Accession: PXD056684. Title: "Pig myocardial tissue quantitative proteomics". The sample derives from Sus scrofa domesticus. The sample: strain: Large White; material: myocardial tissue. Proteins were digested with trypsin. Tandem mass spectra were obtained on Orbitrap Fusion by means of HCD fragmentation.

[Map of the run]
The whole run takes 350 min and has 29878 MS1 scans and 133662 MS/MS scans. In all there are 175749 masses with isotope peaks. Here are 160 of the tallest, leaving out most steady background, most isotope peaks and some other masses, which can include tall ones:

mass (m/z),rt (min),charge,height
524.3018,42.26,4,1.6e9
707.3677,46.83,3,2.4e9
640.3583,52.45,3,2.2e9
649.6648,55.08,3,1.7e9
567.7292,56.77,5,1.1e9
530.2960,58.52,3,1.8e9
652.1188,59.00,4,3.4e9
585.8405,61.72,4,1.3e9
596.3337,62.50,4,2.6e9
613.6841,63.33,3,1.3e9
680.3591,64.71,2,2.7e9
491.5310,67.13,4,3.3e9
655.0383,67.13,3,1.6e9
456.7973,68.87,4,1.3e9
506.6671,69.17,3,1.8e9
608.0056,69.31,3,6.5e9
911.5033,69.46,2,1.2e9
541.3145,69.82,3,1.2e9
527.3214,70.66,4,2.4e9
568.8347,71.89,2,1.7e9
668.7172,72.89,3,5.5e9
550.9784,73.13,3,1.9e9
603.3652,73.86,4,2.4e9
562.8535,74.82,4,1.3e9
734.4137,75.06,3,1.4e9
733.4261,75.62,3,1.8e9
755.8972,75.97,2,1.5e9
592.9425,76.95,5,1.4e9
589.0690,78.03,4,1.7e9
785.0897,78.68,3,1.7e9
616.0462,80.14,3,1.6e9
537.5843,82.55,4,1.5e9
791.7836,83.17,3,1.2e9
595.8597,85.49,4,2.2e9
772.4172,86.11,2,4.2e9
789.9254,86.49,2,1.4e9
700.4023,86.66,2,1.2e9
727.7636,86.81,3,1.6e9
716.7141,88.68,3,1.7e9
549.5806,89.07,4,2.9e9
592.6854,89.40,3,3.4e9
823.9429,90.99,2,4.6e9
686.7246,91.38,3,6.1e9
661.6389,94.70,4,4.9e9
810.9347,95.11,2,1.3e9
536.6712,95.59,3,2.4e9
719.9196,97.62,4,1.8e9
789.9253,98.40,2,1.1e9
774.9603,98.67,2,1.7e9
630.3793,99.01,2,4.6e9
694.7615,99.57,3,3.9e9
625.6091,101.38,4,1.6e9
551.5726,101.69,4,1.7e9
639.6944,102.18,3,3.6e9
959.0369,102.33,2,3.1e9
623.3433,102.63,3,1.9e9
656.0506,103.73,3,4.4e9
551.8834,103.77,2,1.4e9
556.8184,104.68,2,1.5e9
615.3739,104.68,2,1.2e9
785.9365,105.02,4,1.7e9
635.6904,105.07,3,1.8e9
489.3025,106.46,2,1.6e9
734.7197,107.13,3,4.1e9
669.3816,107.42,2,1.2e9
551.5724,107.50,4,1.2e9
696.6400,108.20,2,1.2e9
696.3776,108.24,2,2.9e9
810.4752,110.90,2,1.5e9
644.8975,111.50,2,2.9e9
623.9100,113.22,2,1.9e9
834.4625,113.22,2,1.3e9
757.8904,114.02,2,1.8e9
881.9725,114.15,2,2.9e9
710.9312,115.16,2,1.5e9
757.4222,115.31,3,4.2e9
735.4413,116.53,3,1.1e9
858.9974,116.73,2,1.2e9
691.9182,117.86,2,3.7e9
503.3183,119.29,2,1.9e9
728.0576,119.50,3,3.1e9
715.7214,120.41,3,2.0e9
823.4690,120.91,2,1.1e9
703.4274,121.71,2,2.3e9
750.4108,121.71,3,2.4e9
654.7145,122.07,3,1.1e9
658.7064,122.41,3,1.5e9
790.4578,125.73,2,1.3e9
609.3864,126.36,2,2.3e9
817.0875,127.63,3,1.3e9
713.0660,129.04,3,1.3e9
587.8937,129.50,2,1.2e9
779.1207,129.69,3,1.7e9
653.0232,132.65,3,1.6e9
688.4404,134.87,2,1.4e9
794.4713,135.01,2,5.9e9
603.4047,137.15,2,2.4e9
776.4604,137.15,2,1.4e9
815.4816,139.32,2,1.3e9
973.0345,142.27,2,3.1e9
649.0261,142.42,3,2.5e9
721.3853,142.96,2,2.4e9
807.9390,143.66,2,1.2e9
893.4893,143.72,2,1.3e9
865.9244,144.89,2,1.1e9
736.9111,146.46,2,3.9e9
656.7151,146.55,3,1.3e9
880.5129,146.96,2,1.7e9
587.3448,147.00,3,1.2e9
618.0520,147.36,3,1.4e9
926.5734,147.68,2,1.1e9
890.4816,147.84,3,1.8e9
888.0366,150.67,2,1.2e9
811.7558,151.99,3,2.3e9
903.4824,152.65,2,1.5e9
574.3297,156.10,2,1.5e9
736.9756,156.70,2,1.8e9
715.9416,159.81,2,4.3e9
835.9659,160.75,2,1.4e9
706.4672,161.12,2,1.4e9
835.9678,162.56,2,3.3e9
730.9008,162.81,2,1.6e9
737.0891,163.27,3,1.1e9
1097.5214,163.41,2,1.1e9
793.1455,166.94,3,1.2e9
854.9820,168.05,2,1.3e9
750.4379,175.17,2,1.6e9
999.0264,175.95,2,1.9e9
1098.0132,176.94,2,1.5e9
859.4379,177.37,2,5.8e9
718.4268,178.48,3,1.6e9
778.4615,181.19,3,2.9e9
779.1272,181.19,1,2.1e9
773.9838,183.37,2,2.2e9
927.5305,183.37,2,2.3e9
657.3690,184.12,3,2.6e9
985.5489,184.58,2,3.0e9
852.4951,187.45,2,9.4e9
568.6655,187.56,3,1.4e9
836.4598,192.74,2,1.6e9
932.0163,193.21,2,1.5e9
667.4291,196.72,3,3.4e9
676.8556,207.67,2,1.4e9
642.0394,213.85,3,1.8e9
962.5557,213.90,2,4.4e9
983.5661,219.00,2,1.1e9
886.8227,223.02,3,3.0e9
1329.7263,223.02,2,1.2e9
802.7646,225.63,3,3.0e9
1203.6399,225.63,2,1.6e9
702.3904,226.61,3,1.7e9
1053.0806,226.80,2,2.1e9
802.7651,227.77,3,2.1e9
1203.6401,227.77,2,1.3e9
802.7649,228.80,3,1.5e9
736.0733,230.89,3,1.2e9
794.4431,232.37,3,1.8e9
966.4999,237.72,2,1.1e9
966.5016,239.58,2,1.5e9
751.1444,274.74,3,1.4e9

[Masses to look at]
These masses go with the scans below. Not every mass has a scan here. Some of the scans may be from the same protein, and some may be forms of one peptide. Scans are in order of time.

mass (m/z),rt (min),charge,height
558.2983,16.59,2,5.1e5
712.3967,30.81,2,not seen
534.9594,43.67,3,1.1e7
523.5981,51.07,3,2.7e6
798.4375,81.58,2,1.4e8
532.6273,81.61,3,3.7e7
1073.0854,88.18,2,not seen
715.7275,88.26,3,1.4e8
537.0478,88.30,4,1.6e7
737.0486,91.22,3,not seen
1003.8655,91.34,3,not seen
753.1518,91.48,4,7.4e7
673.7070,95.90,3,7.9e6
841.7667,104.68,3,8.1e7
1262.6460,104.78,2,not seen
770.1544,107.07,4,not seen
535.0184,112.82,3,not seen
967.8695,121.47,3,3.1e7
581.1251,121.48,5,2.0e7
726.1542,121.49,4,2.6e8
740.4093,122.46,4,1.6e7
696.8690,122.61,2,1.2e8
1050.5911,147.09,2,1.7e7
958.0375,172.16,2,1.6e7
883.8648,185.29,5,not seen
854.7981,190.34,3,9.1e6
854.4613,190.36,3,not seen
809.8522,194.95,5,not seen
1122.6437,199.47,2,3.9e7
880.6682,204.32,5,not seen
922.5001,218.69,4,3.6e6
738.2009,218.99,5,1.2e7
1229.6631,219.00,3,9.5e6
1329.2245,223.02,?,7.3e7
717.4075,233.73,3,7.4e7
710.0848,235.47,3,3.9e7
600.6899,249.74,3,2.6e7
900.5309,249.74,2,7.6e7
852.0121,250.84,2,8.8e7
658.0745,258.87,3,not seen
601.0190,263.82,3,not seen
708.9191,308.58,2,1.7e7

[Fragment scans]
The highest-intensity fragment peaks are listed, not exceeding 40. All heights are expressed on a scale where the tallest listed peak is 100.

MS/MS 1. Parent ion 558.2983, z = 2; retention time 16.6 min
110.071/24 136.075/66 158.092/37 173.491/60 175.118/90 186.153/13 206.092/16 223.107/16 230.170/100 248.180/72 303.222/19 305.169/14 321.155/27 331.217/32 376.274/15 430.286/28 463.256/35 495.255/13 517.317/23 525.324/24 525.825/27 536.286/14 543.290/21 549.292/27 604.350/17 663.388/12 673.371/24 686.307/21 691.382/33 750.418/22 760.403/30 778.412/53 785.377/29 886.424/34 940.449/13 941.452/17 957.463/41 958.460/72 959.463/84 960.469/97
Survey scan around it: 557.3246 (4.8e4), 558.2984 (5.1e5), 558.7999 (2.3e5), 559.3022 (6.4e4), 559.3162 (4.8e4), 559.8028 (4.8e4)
Shortlist:
  (+229.16)-TVSSSSYR (0.99)
Peaks accounted for: 136.075 (Y immonium) | 158.092 (y1-NH3) | 175.118 (y1) | 230.170 (tag ion) | 303.222 (a1) | 321.155 (y2-NH3) | 331.217 (b1) | 430.286 (b2) | 517.317 (b3) | 549.292 (p-H2O++) | 604.350 (b4) | 663.388 (a5) | 673.371 (b5-H2O) | 686.307 (y6) | 691.382 (b5) | 750.418 (a6) | 760.403 (b6-H2O) | 778.412 (b6) | 785.377 (y7)

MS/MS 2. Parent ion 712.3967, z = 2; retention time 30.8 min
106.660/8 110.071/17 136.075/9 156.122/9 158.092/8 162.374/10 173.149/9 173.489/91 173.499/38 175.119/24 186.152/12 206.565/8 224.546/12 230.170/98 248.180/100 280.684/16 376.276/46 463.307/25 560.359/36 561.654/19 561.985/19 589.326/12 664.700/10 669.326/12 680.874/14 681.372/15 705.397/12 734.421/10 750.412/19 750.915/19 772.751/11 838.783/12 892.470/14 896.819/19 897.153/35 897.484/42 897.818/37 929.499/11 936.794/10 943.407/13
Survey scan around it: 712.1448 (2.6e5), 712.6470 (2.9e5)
Shortlist: no peptide assigned

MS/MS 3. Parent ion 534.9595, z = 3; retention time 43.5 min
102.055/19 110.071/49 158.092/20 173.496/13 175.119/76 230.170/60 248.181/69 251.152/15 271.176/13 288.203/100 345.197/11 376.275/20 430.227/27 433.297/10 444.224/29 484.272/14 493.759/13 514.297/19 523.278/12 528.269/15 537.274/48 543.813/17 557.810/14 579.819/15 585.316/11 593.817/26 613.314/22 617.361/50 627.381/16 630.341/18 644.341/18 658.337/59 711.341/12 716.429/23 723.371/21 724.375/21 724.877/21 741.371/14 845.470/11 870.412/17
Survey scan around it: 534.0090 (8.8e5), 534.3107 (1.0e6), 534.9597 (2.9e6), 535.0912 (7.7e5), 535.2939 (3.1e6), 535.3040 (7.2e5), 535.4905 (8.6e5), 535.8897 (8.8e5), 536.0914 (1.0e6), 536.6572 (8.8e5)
Shortlist:
  (+229.16)-DREQEVSLEIR (0.99)
Peaks accounted for: 102.055 (E immonium) | 158.092 (y1-NH3) | 175.119 (y1) | 230.170 (tag ion) | 251.152 (b2++) | 271.176 (y2-NH3) | 288.203 (y2) | 345.197 (b1) | 444.224 (b5++) | 484.272 (b2-NH3) | 493.759 (b6++) | 528.269 (b7-H2O++) | 537.274 (b7++) | 593.817 (b8++) | 613.314 (b3-NH3) | 617.361 (y5) | 630.341 (b3) | 658.337 (b9++) | 716.429 (y6) | 741.371 (b4-NH3) | 845.470 (y7) | 870.412 (b5-NH3)

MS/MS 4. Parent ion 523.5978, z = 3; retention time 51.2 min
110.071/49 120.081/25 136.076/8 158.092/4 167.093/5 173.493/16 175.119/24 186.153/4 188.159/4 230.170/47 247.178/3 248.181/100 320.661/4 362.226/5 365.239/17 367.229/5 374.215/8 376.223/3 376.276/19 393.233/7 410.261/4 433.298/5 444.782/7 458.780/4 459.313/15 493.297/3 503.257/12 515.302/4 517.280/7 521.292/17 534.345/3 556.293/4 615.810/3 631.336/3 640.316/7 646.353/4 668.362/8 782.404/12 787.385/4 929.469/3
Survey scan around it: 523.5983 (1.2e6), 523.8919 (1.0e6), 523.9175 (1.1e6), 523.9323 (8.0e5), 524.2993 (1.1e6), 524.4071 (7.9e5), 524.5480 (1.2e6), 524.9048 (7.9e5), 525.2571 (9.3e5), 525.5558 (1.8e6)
Shortlist:
  (+229.16)-YQFNFHEAQR (0.99)
Peaks accounted for: 110.071 (H immonium) | 120.081 (F immonium) | 136.076 (Y immonium) | 158.092 (y1-NH3) | 175.119 (y1) | 230.170 (tag ion) | 320.661 (y5++) | 365.239 (a1) | 374.215 (y3) | 393.233 (b1) | 493.297 (a2) | 503.257 (y4) | 521.292 (b2) | 640.316 (y5) | 668.362 (b3) | 782.404 (b4) | 787.385 (y6) | 929.469 (b5)

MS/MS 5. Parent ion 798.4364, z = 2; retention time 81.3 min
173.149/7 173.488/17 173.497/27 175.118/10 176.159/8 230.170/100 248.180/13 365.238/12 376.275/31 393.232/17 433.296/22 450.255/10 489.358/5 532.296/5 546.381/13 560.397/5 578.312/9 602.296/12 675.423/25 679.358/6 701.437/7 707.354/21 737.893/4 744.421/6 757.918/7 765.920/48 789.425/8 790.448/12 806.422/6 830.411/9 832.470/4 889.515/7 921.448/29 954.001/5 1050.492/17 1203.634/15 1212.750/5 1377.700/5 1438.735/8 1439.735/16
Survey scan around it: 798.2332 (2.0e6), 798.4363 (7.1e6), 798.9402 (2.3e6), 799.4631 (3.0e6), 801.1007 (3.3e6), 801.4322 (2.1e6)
Shortlist:
  (+229.16)-YGGAEVDELGK(+229.16) (0.99)
Peaks accounted for: 230.170 (tag ion) | 365.238 (a1) | 376.275 (y1) | 393.232 (b1) | 433.296 (y2) | 450.255 (b2) | 546.381 (y3) | 578.312 (b4) | 675.423 (y4) | 679.358 (a5) | 707.354 (b5) | 789.425 (p-H2O++) | 790.448 (y5) | 806.422 (b6) | 889.515 (y6) | 921.448 (b7) | 1050.492 (b8) | 1203.634 (y10)

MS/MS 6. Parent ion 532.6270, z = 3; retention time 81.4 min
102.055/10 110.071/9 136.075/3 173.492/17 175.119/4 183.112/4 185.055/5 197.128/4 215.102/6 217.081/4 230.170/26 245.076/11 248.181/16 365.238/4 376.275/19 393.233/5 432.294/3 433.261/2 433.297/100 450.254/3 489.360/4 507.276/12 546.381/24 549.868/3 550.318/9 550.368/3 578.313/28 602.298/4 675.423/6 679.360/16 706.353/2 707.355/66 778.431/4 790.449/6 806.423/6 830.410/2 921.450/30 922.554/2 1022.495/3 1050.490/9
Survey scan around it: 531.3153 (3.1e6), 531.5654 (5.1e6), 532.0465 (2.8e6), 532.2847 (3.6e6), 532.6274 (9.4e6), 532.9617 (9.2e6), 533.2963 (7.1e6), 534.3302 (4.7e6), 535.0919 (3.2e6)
Same neutral mass as scan 5, in a different charge state and at about the same time. Recurring here: scan 5's b6, b7, b8, y1, y2, y3, y4 and y5.
Shortlist:
  (+229.16)-YGGAEVDELGK(+229.16) (0.99)
Peaks accounted for: 102.055 (E immonium) | 136.075 (Y immonium) | 215.102 (internal VD) | 217.081 (internal DE-CO) | 230.170 (tag ion) | 245.076 (internal DE) | 365.238 (a1) | 376.275 (y1) | 393.233 (b1) | 433.297 (y2) | 450.254 (b2) | 507.276 (b3) | 546.381 (y3) | 550.318 (a4) | 578.313 (b4) | 675.423 (y4) | 679.360 (a5) | 707.355 (b5) | 778.431 (a6) | 790.449 (y5) | 806.423 (b6) | 921.450 (b7) | 1022.495 (a8) | 1050.490 (b8)

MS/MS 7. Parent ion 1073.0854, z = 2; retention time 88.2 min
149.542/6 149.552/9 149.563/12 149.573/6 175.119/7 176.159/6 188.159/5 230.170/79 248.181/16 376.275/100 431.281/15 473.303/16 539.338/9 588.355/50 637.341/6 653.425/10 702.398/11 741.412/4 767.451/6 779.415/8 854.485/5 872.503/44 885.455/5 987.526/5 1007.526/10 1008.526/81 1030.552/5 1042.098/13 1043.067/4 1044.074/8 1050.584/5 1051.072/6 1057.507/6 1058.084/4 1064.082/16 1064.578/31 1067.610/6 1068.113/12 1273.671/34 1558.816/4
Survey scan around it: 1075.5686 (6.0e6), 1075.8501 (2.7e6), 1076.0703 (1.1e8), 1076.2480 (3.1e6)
Shortlist:
  (+229.16)-SRPTSITWDGLNPDK(+229.16) (0.90)
Peaks accounted for: 230.170 (tag ion) | 376.275 (y1) | 473.303 (b2) | 588.355 (y3) | 637.341 (b9++) | 702.398 (y4) | 741.412 (b5-NH3) | 779.415 (b12++) | 854.485 (b6-NH3) | 872.503 (y6) | 885.455 (b14++) | 987.526 (y7) | 1064.082 (p-H2O++) | 1064.578 (p-NH3++) | 1273.671 (b9)

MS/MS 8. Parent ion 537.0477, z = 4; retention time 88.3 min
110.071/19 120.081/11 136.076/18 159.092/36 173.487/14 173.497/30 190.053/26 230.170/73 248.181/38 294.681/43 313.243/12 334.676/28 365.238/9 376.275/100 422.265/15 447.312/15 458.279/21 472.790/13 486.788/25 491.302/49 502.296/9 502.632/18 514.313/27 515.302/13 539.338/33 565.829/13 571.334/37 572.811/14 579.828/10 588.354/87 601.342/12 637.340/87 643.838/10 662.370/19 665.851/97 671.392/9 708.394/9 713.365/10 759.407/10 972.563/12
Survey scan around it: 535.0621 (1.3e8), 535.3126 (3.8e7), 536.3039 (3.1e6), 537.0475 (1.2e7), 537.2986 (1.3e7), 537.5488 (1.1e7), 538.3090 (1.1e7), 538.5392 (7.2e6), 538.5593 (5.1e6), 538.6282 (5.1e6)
Same neutral mass as scan 7, in a different charge state and at about the same time. Recurring here: scan 7's b9++, y1 and y3.
Shortlist:
  (+229.16)-SRPTSITWDGLNPDK(+229.16) (0.99)
Peaks accounted for: 159.092 (W immonium) | 230.170 (tag ion) | 294.681 (y3++) | 376.275 (y1) | 486.788 (b7++) | 491.302 (y2) | 571.334 (y3-NH3) | 579.828 (b8++) | 588.354 (y3) | 637.340 (b9++) | 665.851 (b10++) | 972.563 (b7)

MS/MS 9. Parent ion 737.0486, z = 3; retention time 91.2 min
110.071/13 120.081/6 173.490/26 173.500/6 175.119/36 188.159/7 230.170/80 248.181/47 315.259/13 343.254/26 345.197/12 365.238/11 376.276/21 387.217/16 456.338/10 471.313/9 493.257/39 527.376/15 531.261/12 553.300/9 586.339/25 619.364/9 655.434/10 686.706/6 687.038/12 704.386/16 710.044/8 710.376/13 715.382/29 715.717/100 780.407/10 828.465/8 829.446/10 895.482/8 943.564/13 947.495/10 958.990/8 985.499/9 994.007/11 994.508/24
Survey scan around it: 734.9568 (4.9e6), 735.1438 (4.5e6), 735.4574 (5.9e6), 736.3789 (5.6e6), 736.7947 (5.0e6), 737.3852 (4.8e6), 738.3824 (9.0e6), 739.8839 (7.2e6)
Shortlist:
  (+229.16)-LQDEIQNM(+15.99)K(+229.16)EEMAR (0.50)
  (+229.16)-LQDEIQNMK(+229.16)EEM(+15.99)AR (0.35)
The peaks do not settle the modification site.
Peaks accounted for under the best match: 175.119 (y1) | 230.170 (tag ion) | 315.259 (a1) | 343.254 (b1) | 471.313 (b2) | 586.339 (b3) | 715.382 (b4) | 715.717 (p-CH4SO+++) | 828.465 (b5)

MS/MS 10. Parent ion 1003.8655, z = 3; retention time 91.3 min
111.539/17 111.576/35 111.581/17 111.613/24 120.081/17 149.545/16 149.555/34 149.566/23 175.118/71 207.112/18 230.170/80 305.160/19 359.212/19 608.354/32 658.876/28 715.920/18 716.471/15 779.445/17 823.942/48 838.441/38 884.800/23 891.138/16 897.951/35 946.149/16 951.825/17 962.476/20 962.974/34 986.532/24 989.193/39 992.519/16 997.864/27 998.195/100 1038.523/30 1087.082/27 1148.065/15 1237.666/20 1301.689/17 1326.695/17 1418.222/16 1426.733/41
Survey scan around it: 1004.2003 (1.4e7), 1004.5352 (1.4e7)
Shortlist:
  (+229.16)-EK(+229.16)LQEETLQREEAESTLQSFR (0.90)
Peaks accounted for: 120.081 (F immonium) | 175.118 (y1) | 230.170 (tag ion) | 305.160 (y2-NH3) | 359.212 (b1) | 608.354 (b6++) | 658.876 (b7++) | 716.471 (b2) | 779.445 (b9++) | 838.441 (y7) | 897.951 (y15++) | 962.476 (y16++) | 962.974 (y16++ iso1) | 986.532 (b12++) | 997.864 (p-H2O+++) | 998.195 (p-NH3+++) | 1038.523 (y9)

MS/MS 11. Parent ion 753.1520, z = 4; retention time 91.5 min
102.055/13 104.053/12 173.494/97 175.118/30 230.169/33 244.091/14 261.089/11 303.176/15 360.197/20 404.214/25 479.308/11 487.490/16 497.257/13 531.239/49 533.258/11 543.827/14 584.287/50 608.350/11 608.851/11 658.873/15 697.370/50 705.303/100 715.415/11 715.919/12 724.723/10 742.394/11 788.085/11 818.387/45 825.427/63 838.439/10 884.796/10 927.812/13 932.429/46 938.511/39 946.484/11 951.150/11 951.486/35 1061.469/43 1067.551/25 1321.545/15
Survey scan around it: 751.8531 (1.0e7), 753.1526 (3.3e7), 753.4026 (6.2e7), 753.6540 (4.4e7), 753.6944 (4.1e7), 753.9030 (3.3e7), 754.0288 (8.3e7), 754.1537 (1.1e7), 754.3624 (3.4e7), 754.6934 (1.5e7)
The same neutral mass as scan 10, at another charge and at about the same time. Recurring here: that scan's b6++, b7++, y1 and y7.
Shortlist:
  (+229.16)-EK(+229.16)LQEETLQREEAESTLQSFR (0.90)
Peaks accounted for: 102.055 (E immonium) | 175.118 (y1) | 230.169 (tag ion) | 479.308 (b4++) | 543.827 (b5++) | 584.287 (y10++) | 608.350 (b6++) | 608.851 (b6++ iso1) | 658.873 (b7++) | 715.415 (b8++) | 715.919 (b8++ iso1) | 724.723 (b14+++) | 838.439 (y7)

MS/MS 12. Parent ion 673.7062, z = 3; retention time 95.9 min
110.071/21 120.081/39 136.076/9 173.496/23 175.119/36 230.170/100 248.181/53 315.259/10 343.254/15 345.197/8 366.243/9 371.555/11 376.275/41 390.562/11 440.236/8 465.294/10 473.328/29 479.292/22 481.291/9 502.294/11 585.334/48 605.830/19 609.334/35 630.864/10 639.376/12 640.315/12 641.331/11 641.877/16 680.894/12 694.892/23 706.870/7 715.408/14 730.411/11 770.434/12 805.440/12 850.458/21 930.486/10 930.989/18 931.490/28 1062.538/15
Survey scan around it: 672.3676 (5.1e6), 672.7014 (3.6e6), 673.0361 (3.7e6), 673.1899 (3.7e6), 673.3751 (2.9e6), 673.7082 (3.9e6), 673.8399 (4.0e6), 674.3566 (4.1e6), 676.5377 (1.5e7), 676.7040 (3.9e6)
Shortlist:
  (+229.16)-SGK(+229.16)PEPDIFLAC(+57.02)AR (0.90)
Peaks accounted for: 120.081 (F immonium) | 175.119 (y1) | 230.170 (tag ion) | 366.243 (b3++) | 479.292 (b5++) | 585.334 (b7++) | 641.877 (b8++) | 715.408 (b9++) | 850.458 (y7) | 1062.538 (y9)

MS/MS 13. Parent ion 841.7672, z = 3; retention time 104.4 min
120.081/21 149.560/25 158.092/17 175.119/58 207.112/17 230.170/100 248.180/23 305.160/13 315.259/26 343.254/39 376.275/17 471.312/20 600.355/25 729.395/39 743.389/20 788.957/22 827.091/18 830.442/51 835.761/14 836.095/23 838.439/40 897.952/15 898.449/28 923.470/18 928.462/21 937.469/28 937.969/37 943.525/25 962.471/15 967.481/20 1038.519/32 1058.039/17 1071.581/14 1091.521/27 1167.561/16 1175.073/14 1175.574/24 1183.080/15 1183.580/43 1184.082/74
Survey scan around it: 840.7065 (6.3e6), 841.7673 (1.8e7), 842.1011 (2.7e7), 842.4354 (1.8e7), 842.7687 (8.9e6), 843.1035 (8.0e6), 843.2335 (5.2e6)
Compared with scan 10, the neutral mass is about 486.29 Da lighter. Recurring here: that scan's y1, y7, y9, y15++ and y16++. Shifted by that mass, divided by the ion's charge: that scan's b12++ to 743.389 (b10++ here).
Shortlist:
  (+229.16)-LQEETLQREEAESTLQSFR (0.99)
Peaks accounted for: 120.081 (F immonium) | 158.092 (y1-NH3) | 175.119 (y1) | 230.170 (tag ion) | 305.160 (y2-NH3) | 315.259 (a1) | 343.254 (b1) | 471.312 (b2) | 600.355 (b3) | 729.395 (b4) | 743.389 (b10++) | 830.442 (b5) | 835.761 (p-H2O+++) | 836.095 (p-NH3+++) | 838.439 (y7) | 897.952 (y15++) | 898.449 (y15++ iso1) | 928.462 (b14-H2O++) | 937.469 (b14++) | 937.969 (b14++ iso1) | 943.525 (b6) | 962.471 (y16++) | 967.481 (y8) | 1038.519 (y9) | 1058.039 (b16++) | 1071.581 (b7) | 1167.561 (y10)

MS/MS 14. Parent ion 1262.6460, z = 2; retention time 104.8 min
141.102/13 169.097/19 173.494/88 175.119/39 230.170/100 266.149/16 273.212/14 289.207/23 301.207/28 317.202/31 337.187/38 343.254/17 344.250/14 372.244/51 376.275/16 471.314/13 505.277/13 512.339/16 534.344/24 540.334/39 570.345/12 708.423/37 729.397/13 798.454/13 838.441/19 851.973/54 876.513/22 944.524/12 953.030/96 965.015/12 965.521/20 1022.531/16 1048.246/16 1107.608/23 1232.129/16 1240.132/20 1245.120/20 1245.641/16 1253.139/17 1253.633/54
Shortlist:
  (+229.16)-LQEETLQREEAESTLQSFR selected as M+1 (0.90)
Peaks accounted for: 175.119 (y1) | 230.170 (tag ion) | 343.254 (b1) | 471.314 (b2) | 729.397 (b4) | 838.441 (y7) | 1253.139 (p-H2O++) | 1253.633 (p-NH3++)

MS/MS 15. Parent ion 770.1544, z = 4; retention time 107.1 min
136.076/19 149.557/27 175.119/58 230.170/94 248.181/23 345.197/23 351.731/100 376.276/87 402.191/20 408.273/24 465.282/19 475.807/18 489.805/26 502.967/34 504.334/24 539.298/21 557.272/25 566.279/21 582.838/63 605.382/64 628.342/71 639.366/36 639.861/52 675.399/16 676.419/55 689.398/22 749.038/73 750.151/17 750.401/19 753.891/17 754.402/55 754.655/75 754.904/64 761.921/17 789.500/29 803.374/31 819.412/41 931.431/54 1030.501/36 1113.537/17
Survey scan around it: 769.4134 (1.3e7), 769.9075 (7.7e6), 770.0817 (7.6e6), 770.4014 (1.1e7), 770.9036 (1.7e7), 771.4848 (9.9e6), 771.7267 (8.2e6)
Shortlist: unidentified

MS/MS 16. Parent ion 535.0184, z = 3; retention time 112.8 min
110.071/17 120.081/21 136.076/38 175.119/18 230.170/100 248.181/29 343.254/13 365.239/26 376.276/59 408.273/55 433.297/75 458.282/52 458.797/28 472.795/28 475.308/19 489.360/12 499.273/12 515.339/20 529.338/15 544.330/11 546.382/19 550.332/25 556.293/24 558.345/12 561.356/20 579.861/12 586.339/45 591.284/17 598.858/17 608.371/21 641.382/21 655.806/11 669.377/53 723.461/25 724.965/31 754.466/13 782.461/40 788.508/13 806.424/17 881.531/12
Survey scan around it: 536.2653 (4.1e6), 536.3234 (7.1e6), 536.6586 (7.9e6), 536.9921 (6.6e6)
Shortlist:
  (+229.16)-K(+229.16)LDELLGK(+229.16) (0.98)
Peaks accounted for: 230.170 (tag ion) | 376.276 (y1) | 408.273 (b3++) | 433.297 (y2) | 472.795 (b4++) | 529.338 (b5++) | 546.382 (y3) | 788.508 (y5)

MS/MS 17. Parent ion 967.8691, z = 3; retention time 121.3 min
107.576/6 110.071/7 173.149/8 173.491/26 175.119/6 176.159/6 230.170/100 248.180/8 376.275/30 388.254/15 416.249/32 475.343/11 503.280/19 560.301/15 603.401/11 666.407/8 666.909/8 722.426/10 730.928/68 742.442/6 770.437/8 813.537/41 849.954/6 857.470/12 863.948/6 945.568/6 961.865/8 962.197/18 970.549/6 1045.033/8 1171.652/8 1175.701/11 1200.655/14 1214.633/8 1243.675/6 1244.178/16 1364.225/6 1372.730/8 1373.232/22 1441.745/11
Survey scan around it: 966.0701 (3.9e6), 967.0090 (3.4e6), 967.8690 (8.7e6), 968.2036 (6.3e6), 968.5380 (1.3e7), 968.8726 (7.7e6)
Shortlist:
  (+229.16)-WSGPLSLQEVDERPQHPLQVK(+229.16) (0.99)
Peaks accounted for: 110.071 (H immonium) | 230.170 (tag ion) | 376.275 (y1) | 388.254 (a1) | 416.249 (b1) | 475.343 (y2) | 503.280 (b2) | 560.301 (b3) | 603.401 (y3) | 666.407 (y9++) | 666.909 (y9++ iso1) | 730.928 (y10++) | 742.442 (a5) | 770.437 (b5) | 813.537 (y5) | 857.470 (b6) | 863.948 (b13++) | 961.865 (p-H2O+++) | 962.197 (p-NH3+++) | 970.549 (b7) | 1045.033 (b16++) | 1171.652 (y18++) | 1175.701 (y8) | 1243.675 (y20++) | 1244.178 (y20++ iso1) | 1441.745 (b11)

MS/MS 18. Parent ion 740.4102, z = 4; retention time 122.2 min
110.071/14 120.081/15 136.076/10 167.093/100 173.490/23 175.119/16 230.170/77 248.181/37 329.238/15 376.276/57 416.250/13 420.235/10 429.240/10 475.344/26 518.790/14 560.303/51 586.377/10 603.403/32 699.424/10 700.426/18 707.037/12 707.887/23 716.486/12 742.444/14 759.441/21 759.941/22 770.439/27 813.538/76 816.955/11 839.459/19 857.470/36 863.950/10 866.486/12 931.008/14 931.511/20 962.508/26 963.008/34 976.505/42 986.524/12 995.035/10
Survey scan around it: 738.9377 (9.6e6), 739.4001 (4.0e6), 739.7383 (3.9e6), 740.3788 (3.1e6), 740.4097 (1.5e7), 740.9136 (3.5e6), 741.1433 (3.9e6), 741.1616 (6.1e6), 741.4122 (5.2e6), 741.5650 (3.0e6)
Against scan 17, this peptide measures about 57.03 Da heavier. Shared peaks include that scan's b3, b5, b6, b13++, y1, y2, y3 and y5. Moved by the same mass, divided by the ion's charge: that scan's y10++ to 759.441.
Shortlist:
  (+229.16)-WSGPLSLQEVDERPQH(+57.02)PLQVK(+229.16) (0.90)
Peaks accounted for: 110.071 (H immonium) | 230.170 (tag ion) | 376.276 (y1) | 416.250 (b1) | 475.344 (y2) | 560.303 (b3) | 586.377 (y3-NH3) | 603.403 (y3) | 716.486 (y4) | 742.444 (a5) | 759.441 (y10++) | 759.941 (y10++ iso1) | 770.439 (b5) | 813.538 (y5) | 816.955 (y11++) | 839.459 (b6-H2O) | 857.470 (b6) | 863.950 (b13++) | 866.486 (y12++) | 931.008 (y13++) | 931.511 (y13++ iso1) | 976.505 (b15++) | 986.524 (y14-NH3++) | 995.035 (y14++)

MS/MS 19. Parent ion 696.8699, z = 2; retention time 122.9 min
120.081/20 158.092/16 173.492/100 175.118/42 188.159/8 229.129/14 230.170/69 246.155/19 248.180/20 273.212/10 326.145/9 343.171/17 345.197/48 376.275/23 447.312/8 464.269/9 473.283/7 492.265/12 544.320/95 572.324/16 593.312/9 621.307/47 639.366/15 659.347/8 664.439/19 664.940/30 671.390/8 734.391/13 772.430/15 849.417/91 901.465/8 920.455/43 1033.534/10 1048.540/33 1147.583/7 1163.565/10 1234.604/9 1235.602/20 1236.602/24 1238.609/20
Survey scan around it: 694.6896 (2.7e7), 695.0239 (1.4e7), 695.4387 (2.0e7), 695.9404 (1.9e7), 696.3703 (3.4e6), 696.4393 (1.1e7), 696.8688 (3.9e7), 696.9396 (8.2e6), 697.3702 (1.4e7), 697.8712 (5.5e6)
Shortlist:
  (+229.16)-DEFVELNAAR (0.55)
  (+229.16)-EDFVELNAAR (0.20)
The peaks leave doubt about the order of one residue pair.
Peaks accounted for under the best match: 120.081 (F immonium) | 158.092 (y1-NH3) | 175.118 (y1) | 229.129 (y2-NH3) | 230.170 (tag ion) | 246.155 (y2) | 345.197 (b1) | 544.320 (y5) | 593.312 (a3) | 621.307 (b3) | 772.430 (y7) | 849.417 (b5) | 1048.540 (y9) | 1147.583 (b8)

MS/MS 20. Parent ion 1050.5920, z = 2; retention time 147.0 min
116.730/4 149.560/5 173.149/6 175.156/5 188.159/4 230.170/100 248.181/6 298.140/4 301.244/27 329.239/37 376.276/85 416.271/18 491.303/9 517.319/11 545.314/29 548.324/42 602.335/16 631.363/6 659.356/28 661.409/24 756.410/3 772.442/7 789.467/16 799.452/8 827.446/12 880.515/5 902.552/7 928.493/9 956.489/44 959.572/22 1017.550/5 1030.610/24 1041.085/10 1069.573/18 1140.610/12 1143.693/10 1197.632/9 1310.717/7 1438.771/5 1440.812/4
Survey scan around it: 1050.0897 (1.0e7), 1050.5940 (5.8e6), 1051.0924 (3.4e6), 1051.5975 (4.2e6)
Shortlist: unassigned
Several fragments fit a peptide of similar m/z: (+229.16)-VSEGGPAEIAGLQIGDK(+229.16) (2+, m/z 1050.09): 376.276 (y1) | 416.271 (b2) | 491.303 (y2) | 545.314 (b3) | 548.324 (y3) | 602.335 (b4) | 659.356 (b5) | 661.409 (y4) | 756.410 (b6) | 789.467 (y5) | 827.446 (b7) | 902.552 (y6) | 956.489 (b8) | 959.572 (y7) | 1030.610 (y8) | 1069.573 (b9) | 1140.610 (b10) | 1143.693 (y9) | 1197.632 (b11) | 1310.717 (b12) | 1438.771 (b13)

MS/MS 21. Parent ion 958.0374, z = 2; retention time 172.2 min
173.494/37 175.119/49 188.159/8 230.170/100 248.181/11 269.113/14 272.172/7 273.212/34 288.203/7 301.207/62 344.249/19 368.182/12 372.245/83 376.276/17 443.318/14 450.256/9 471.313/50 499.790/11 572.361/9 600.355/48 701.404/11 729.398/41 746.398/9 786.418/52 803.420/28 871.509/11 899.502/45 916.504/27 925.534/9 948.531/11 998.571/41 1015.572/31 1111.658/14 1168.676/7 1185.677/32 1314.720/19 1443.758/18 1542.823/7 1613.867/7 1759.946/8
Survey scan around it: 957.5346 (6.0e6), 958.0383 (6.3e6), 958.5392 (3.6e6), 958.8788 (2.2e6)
Shortlist: none found

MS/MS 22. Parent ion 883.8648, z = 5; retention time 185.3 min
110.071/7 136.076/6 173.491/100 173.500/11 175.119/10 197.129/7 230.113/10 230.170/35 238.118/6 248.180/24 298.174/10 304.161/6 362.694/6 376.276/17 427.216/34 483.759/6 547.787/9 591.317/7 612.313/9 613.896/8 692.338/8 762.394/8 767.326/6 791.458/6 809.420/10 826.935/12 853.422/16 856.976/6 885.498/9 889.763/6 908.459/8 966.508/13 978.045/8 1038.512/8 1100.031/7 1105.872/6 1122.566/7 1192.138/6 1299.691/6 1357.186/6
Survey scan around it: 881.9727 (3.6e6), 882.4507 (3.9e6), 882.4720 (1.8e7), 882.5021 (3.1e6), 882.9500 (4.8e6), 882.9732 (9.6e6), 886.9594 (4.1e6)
Shortlist:
  (+229.16)-LHDEEIQELQAQIQEQHVQIDM(+15.99)DVSK(+229.16)PDLTAALR (0.60)
Peaks accounted for: 110.071 (H immonium) | 175.119 (y1) | 230.170 (tag ion) | 298.174 (b3++) | 362.694 (b4++) | 427.216 (b5++) | 483.759 (b6++) | 547.787 (b7++) | 612.313 (b8++) | 853.422 (b5) | 966.508 (b6)

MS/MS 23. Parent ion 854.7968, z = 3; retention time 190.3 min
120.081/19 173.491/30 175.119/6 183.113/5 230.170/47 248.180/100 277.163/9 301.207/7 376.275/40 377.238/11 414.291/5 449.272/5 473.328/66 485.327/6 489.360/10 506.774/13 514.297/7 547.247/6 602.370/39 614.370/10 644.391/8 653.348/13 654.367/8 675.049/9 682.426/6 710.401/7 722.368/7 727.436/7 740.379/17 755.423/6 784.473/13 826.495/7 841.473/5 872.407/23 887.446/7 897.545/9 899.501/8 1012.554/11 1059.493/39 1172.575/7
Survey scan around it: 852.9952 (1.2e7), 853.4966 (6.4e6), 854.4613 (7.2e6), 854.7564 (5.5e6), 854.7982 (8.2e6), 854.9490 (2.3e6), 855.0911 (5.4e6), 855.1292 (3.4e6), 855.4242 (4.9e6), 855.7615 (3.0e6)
Shortlist:
  (+229.16)-FHLVDGNVSGEFTDLVPEK(+229.16) selected as M+1 (0.75)
Peaks accounted for: 120.081 (F immonium) | 230.170 (tag ion) | 376.275 (y1) | 377.238 (b1) | 506.774 (b7++) | 514.297 (b2) | 602.370 (y3) | 841.473 (b5)

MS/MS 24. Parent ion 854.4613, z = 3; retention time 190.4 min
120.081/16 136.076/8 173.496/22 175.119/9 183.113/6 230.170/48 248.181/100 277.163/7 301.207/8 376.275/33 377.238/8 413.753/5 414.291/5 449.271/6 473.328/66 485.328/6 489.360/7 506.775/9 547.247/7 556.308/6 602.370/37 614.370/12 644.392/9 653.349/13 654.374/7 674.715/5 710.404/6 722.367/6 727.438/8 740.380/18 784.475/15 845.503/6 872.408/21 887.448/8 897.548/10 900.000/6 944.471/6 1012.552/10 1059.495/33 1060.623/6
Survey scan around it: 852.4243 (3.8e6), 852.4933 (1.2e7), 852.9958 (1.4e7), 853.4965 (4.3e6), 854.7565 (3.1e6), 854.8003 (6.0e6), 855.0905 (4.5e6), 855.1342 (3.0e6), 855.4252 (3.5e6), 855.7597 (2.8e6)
Shortlist:
  (+229.16)-FHLVDGNVSGEFTDLVPEK(+229.16) (0.90)
Peaks accounted for: 120.081 (F immonium) | 230.170 (tag ion) | 376.275 (y1) | 377.238 (b1) | 506.775 (b7++) | 556.308 (b8++) | 602.370 (y3)

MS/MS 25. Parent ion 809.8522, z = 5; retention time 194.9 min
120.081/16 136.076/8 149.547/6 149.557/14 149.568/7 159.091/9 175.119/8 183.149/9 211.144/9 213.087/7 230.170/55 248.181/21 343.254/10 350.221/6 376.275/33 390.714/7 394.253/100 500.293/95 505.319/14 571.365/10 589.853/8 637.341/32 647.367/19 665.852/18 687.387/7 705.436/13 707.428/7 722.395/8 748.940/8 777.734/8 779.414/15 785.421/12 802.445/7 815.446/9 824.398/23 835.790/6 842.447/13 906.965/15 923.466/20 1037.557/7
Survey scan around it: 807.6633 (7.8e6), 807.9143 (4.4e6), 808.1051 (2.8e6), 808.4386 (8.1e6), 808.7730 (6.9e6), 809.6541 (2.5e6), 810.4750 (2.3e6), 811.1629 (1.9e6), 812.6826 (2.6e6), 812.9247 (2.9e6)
Shortlist:
  (+229.16)-SRPTSITWDGLNPDK(+229.16)LYTLVLTDPDAPSRK(+229.16) selected as M+1 (0.60)
Peaks accounted for: 136.076 (Y immonium) | 159.091 (W immonium) | 213.087 (internal PD) | 230.170 (tag ion) | 350.221 (y4-NH3++) | 376.275 (y1) | 394.253 (y5++) | 500.293 (y7++) | 637.341 (b9++) | 665.852 (b10++) | 722.395 (b11++) | 779.414 (b12++)

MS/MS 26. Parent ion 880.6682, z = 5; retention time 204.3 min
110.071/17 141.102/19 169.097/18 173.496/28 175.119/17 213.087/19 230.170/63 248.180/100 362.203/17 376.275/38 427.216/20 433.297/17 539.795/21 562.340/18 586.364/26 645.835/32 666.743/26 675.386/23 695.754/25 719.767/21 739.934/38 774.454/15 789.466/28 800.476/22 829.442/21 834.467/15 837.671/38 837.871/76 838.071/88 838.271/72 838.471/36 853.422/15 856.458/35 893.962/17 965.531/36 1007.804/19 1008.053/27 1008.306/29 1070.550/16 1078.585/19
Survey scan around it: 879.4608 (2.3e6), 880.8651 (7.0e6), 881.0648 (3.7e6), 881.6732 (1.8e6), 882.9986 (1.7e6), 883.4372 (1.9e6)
Shortlist:
  (+229.16)-LHDEEIQELQAQIQEQHVQIDMDVSK(+229.16)PDLTAALR (0.60)
Peaks accounted for: 110.071 (H immonium) | 175.119 (y1) | 230.170 (tag ion) | 427.216 (b5++) | 838.471 (y8-H2O) | 853.422 (b5)

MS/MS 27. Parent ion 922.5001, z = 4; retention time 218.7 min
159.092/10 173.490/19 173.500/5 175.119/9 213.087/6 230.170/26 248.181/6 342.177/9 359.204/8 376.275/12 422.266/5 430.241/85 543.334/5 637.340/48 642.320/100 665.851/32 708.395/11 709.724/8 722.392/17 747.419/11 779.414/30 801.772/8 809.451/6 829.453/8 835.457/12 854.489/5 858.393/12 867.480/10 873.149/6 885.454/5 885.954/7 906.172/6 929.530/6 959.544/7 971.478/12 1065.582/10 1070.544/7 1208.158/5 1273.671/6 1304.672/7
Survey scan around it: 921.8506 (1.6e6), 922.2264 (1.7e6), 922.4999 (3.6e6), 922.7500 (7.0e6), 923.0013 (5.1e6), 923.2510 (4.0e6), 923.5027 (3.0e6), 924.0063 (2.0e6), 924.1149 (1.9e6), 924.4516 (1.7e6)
Against scan 8, the neutral mass is about 1541.81 Da heavier. Recurring here: that scan's b9++ and b10++. Shifted by that mass, divided by the ion's charge: scan 8's y3++ to 1065.582 (y17++ here).
Shortlist:
  (+229.16)-SRPTSITWDGLNPDK(+229.16)LYTLVLTDPDAPSR (0.99)
Peaks accounted for: 159.092 (W immonium) | 175.119 (y1) | 213.087 (internal PD) | 230.170 (tag ion) | 342.177 (y3-NH3) | 359.204 (y3) | 430.241 (y4) | 637.340 (b9++) | 642.320 (y6) | 665.851 (b10++) | 709.724 (b15+++) | 722.392 (b11++) | 747.419 (b16+++) | 779.414 (b12++) | 801.772 (b17+++) | 835.457 (b18+++) | 854.489 (b6-NH3) | 858.393 (y8) | 873.149 (b19+++) | 885.454 (b14++) | 885.954 (b14++ iso1) | 906.172 (b20+++) | 959.544 (y15++) | 971.478 (y9) | 1065.582 (y17++) | 1070.544 (y10) | 1273.671 (b9)

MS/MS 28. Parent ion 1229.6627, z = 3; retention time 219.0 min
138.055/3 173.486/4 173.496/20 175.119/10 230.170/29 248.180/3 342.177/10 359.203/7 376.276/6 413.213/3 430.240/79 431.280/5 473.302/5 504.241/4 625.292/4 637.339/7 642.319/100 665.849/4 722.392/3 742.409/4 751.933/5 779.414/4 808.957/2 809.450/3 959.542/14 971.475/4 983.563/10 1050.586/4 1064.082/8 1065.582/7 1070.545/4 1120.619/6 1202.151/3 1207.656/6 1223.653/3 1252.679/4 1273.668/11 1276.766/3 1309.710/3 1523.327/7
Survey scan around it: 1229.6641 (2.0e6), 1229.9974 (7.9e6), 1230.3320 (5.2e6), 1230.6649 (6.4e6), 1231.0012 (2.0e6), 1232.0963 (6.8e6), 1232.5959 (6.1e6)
The same neutral mass as scan 27, in a different charge state and at about the same time. Shared peaks include scan 27's y1, y3, y4, y6, y9, y10, y15++ and y17++.
Shortlist:
  (+229.16)-SRPTSITWDGLNPDK(+229.16)LYTLVLTDPDAPSR (0.99)
Peaks accounted for: 175.119 (y1) | 230.170 (tag ion) | 342.177 (y3-NH3) | 359.203 (y3) | 413.213 (y4-NH3) | 430.240 (y4) | 473.302 (b2) | 625.292 (y6-NH3) | 637.339 (b9++) | 642.319 (y6) | 665.849 (b10++) | 722.392 (b11++) | 779.414 (b12++) | 959.542 (y15++) | 971.475 (y9) | 1064.082 (b15++) | 1065.582 (y17++) | 1070.545 (y10) | 1120.619 (b16++) | 1202.151 (b17++) | 1207.656 (y20++) | 1223.653 (p-H2O+++) | 1252.679 (b18++) | 1273.668 (b9) | 1523.327 (b23++)

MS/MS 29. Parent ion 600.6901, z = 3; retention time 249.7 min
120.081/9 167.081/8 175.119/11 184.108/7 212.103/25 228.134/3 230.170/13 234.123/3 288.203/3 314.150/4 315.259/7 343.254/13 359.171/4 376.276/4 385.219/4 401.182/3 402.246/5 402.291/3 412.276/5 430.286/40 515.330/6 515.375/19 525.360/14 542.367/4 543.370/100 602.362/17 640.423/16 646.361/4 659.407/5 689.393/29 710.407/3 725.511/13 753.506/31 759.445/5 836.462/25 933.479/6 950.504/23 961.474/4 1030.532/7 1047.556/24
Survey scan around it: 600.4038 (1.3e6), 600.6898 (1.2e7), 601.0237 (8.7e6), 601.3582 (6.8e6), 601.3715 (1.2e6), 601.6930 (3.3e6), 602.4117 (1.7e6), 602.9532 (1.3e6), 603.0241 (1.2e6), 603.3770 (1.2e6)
Shortlist:
  (+229.16)-ISLPLPNFSSLNLR (0.99)
Peaks accounted for: 120.081 (F immonium) | 175.119 (y1) | 184.108 (internal PN-CO) | 212.103 (internal PN) | 228.134 (internal LN) | 230.170 (tag ion) | 288.203 (y2) | 315.259 (a1) | 343.254 (b1) | 359.171 (internal PNF) | 385.219 (y3-NH3) | 402.246 (y3) | 402.291 (a2) | 412.276 (b2-H2O) | 430.286 (b2) | 515.330 (y4) | 515.375 (a3) | 525.360 (b3-H2O) | 543.370 (b3) | 602.362 (y5) | 640.423 (b4) | 689.393 (y6) | 725.511 (a5) | 753.506 (b5) | 836.462 (y7) | 933.479 (y8-NH3) | 950.504 (y8) | 1030.532 (y9-NH3) | 1047.556 (y9)

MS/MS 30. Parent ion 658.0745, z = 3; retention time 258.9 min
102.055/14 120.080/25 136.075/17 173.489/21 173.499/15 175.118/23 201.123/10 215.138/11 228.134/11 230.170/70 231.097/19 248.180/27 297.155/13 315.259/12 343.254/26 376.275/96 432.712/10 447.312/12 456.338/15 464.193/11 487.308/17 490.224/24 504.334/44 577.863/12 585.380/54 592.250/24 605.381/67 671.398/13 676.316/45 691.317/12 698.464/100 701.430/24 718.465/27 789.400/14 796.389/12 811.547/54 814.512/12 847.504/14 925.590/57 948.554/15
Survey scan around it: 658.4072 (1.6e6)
Shortlist:
  (+229.16)-IIELLNVTELTQK(+229.16) (0.99)
Peaks accounted for: 102.055 (E immonium) | 201.123 (internal VT) | 215.138 (internal LT) | 228.134 (internal LN) | 230.170 (tag ion) | 231.097 (internal TE) | 315.259 (a1) | 343.254 (b1) | 376.275 (y1) | 456.338 (b2) | 487.308 (y2-NH3) | 504.334 (y2) | 585.380 (b3) | 605.381 (y3) | 698.464 (b4) | 718.465 (y4) | 811.547 (b5) | 847.504 (y5) | 925.590 (b6) | 948.554 (y6)

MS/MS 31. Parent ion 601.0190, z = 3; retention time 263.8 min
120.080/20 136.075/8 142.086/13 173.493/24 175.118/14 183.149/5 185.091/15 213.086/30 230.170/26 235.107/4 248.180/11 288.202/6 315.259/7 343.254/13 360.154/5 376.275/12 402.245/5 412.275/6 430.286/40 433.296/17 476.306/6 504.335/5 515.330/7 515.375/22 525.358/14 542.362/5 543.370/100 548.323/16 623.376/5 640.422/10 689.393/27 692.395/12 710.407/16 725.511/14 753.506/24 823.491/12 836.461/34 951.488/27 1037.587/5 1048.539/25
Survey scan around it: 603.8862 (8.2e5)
Relative to scan 29, the neutral mass is about 0.99 Da heavier. The peaks in common include scan 29's b4, b5, y1, y2, y3, y4, y6 and y7. Moved by the same mass: scan 29's y8 to 951.488, y9 to 1048.539.
Shortlist:
  (+229.16)-ISLPLPN(+0.98)FSSLNLR (0.99)
Peaks accounted for: 120.080 (F immonium) | 175.118 (y1) | 185.091 (internal PN(+0.98)-CO) | 213.086 (internal PN(+0.98)) | 230.170 (tag ion) | 235.107 (internal FS) | 288.202 (y2) | 315.259 (a1) | 343.254 (b1) | 360.154 (internal PN(+0.98)F) | 402.245 (y3) | 412.275 (b2-H2O) | 430.286 (b2) | 515.330 (y4) | 515.375 (a3) | 525.358 (b3-H2O) | 543.370 (b3) | 640.422 (b4) | 689.393 (y6) | 725.511 (a5) | 753.506 (b5) | 836.461 (y7) | 951.488 (y8) | 1048.539 (y9)

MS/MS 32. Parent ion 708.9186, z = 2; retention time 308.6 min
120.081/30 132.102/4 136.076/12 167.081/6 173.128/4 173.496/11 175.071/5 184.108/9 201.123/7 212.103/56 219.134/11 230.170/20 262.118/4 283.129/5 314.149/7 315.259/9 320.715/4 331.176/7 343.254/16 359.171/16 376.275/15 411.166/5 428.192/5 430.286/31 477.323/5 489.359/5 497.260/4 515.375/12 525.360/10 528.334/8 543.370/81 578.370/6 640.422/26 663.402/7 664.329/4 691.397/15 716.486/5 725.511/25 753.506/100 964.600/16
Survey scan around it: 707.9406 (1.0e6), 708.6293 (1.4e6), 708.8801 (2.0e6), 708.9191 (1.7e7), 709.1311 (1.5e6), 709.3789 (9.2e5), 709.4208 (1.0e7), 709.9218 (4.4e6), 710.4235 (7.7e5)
Relative to scan 29, this peptide measures about 383.23 Da lighter. Shared peaks include that scan's b1, b2, b3, b4 and b5. Moved by the same mass: scan 29's y4 to 132.102 (y1 here), y5 to 219.134 (y2 here), y9 to 664.329 (y6 here).
Shortlist:
  (+229.16)-ISLPLPNFSSL (0.99)
Peaks accounted for: 120.081 (F immonium) | 132.102 (y1) | 175.071 (internal SS) | 184.108 (internal PN-CO) | 201.123 (y2-H2O) | 212.103 (internal PN) | 219.134 (y2) | 230.170 (tag ion) | 262.118 (internal NF) | 315.259 (a1) | 343.254 (b1) | 359.171 (internal PNF) | 430.286 (b2) | 515.375 (a3) | 525.360 (b3-H2O) | 543.370 (b3) | 640.422 (b4) | 664.329 (y6) | 725.511 (a5) | 753.506 (b5) | 964.600 (b7)

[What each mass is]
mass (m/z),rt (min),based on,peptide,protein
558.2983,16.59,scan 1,(+229.16)-TVSSSSYR,VIM
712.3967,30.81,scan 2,unassigned,-
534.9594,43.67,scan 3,(+229.16)-DREQEVSLEIR,HAPLN3
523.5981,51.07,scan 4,(+229.16)-YQFNFHEAQR,HAPLN3
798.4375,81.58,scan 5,(+229.16)-YGGAEVDELGK(+229.16),PEBP1
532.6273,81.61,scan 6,(+229.16)-YGGAEVDELGK(+229.16),PEBP1
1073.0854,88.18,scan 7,(+229.16)-SRPTSITWDGLNPDK(+229.16),PEBP1
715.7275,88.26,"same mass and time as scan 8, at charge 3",(+229.16)-SRPTSITWDGLNPDK(+229.16),PEBP1
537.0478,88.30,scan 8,(+229.16)-SRPTSITWDGLNPDK(+229.16),PEBP1
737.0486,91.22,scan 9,(+229.16)-LQDEIQNM(+15.99)K(+229.16)EEMAR (site uncertain),VIM
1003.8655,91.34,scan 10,(+229.16)-EK(+229.16)LQEETLQREEAESTLQSFR,VIM
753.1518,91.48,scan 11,(+229.16)-EK(+229.16)LQEETLQREEAESTLQSFR,VIM
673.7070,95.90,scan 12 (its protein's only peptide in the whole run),(+229.16)-SGK(+229.16)PEPDIFLAC(+57.02)AR,PUDP (rests on one peptide)
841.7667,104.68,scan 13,(+229.16)-LQEETLQREEAESTLQSFR,VIM
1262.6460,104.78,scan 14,(+229.16)-LQEETLQREEAESTLQSFR selected as M+1,VIM
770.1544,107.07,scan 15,unassigned,-
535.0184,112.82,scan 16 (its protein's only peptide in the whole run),(+229.16)-K(+229.16)LDELLGK(+229.16),SMIM12 (rests on one peptide)
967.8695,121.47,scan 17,(+229.16)-WSGPLSLQEVDERPQHPLQVK(+229.16),PEBP1
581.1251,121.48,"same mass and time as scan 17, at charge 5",(+229.16)-WSGPLSLQEVDERPQHPLQVK(+229.16),PEBP1
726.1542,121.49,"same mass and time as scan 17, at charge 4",(+229.16)-WSGPLSLQEVDERPQHPLQVK(+229.16),PEBP1
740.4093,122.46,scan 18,(+229.16)-WSGPLSLQEVDERPQH(+57.02)PLQVK(+229.16),PEBP1
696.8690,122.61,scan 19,(+229.16)-DEFVELNAAR (uncertain),-
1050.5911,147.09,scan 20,unassigned,-
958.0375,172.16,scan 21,unassigned,-
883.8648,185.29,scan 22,(+229.16)-LHDEEIQELQAQIQEQHVQIDM(+15.99)DVSK(+229.16)PDLTAALR (uncertain),"VIM, if the peptide is right"
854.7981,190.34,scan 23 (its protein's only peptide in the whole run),(+229.16)-FHLVDGNVSGEFTDLVPEK(+229.16) selected as M+1 (uncertain),"Activator of 90 kDa heat shock protein ATPase homolog 1 (A0A8D1MXQ8), if the peptide is right (rests on one peptide)"
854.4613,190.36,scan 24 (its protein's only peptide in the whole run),(+229.16)-FHLVDGNVSGEFTDLVPEK(+229.16),Activator of 90 kDa heat shock protein ATPase homolog 1 (A0A8D1MXQ8) (rests on one peptide)
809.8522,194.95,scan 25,(+229.16)-SRPTSITWDGLNPDK(+229.16)LYTLVLTDPDAPSRK(+229.16) selected as M+1 (uncertain),"PEBP1, if the peptide is right"
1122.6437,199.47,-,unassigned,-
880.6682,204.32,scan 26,(+229.16)-LHDEEIQELQAQIQEQHVQIDMDVSK(+229.16)PDLTAALR (uncertain),"VIM, if the peptide is right"
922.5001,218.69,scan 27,(+229.16)-SRPTSITWDGLNPDK(+229.16)LYTLVLTDPDAPSR,PEBP1
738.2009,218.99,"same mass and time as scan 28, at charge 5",(+229.16)-SRPTSITWDGLNPDK(+229.16)LYTLVLTDPDAPSR,PEBP1
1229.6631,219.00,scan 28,(+229.16)-SRPTSITWDGLNPDK(+229.16)LYTLVLTDPDAPSR,PEBP1
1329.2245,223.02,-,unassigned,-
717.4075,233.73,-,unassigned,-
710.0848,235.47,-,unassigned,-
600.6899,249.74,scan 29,(+229.16)-ISLPLPNFSSLNLR,VIM
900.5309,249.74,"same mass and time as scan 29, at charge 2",(+229.16)-ISLPLPNFSSLNLR,VIM
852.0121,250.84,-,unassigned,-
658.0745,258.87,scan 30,(+229.16)-IIELLNVTELTQK(+229.16),STAT1
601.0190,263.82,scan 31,(+229.16)-ISLPLPN(+0.98)FSSLNLR,VIM
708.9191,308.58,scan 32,(+229.16)-ISLPLPNFSSL,VIM

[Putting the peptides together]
- Scans 1, 9, 10, 11, 13, 14, 29, 31 and 32: 6 peptides of Vimentin (VIM, P02543). These scans cover residues 5-12, 187-207, 365-378 and 411-424 of its 466 residues. Scans 22 and 26 may belong here too.
- Scans 3 and 4: 2 peptides of Hyaluronan and proteoglycan link protein 3 (HAPLN3, A0A4X1U6R5). These scans cover residues 234-244 and 287-296 of its 470 residues.
- Scans 5, 6, 7, 8, 17, 18, 27 and 28: 4 peptides of Phosphatidylethanolamine-binding protein 1 (PEBP1, A0A8D1IYQ4). These scans cover residues 8-39 and 48-76 of its 187 residues. Scan 25 may belong here too.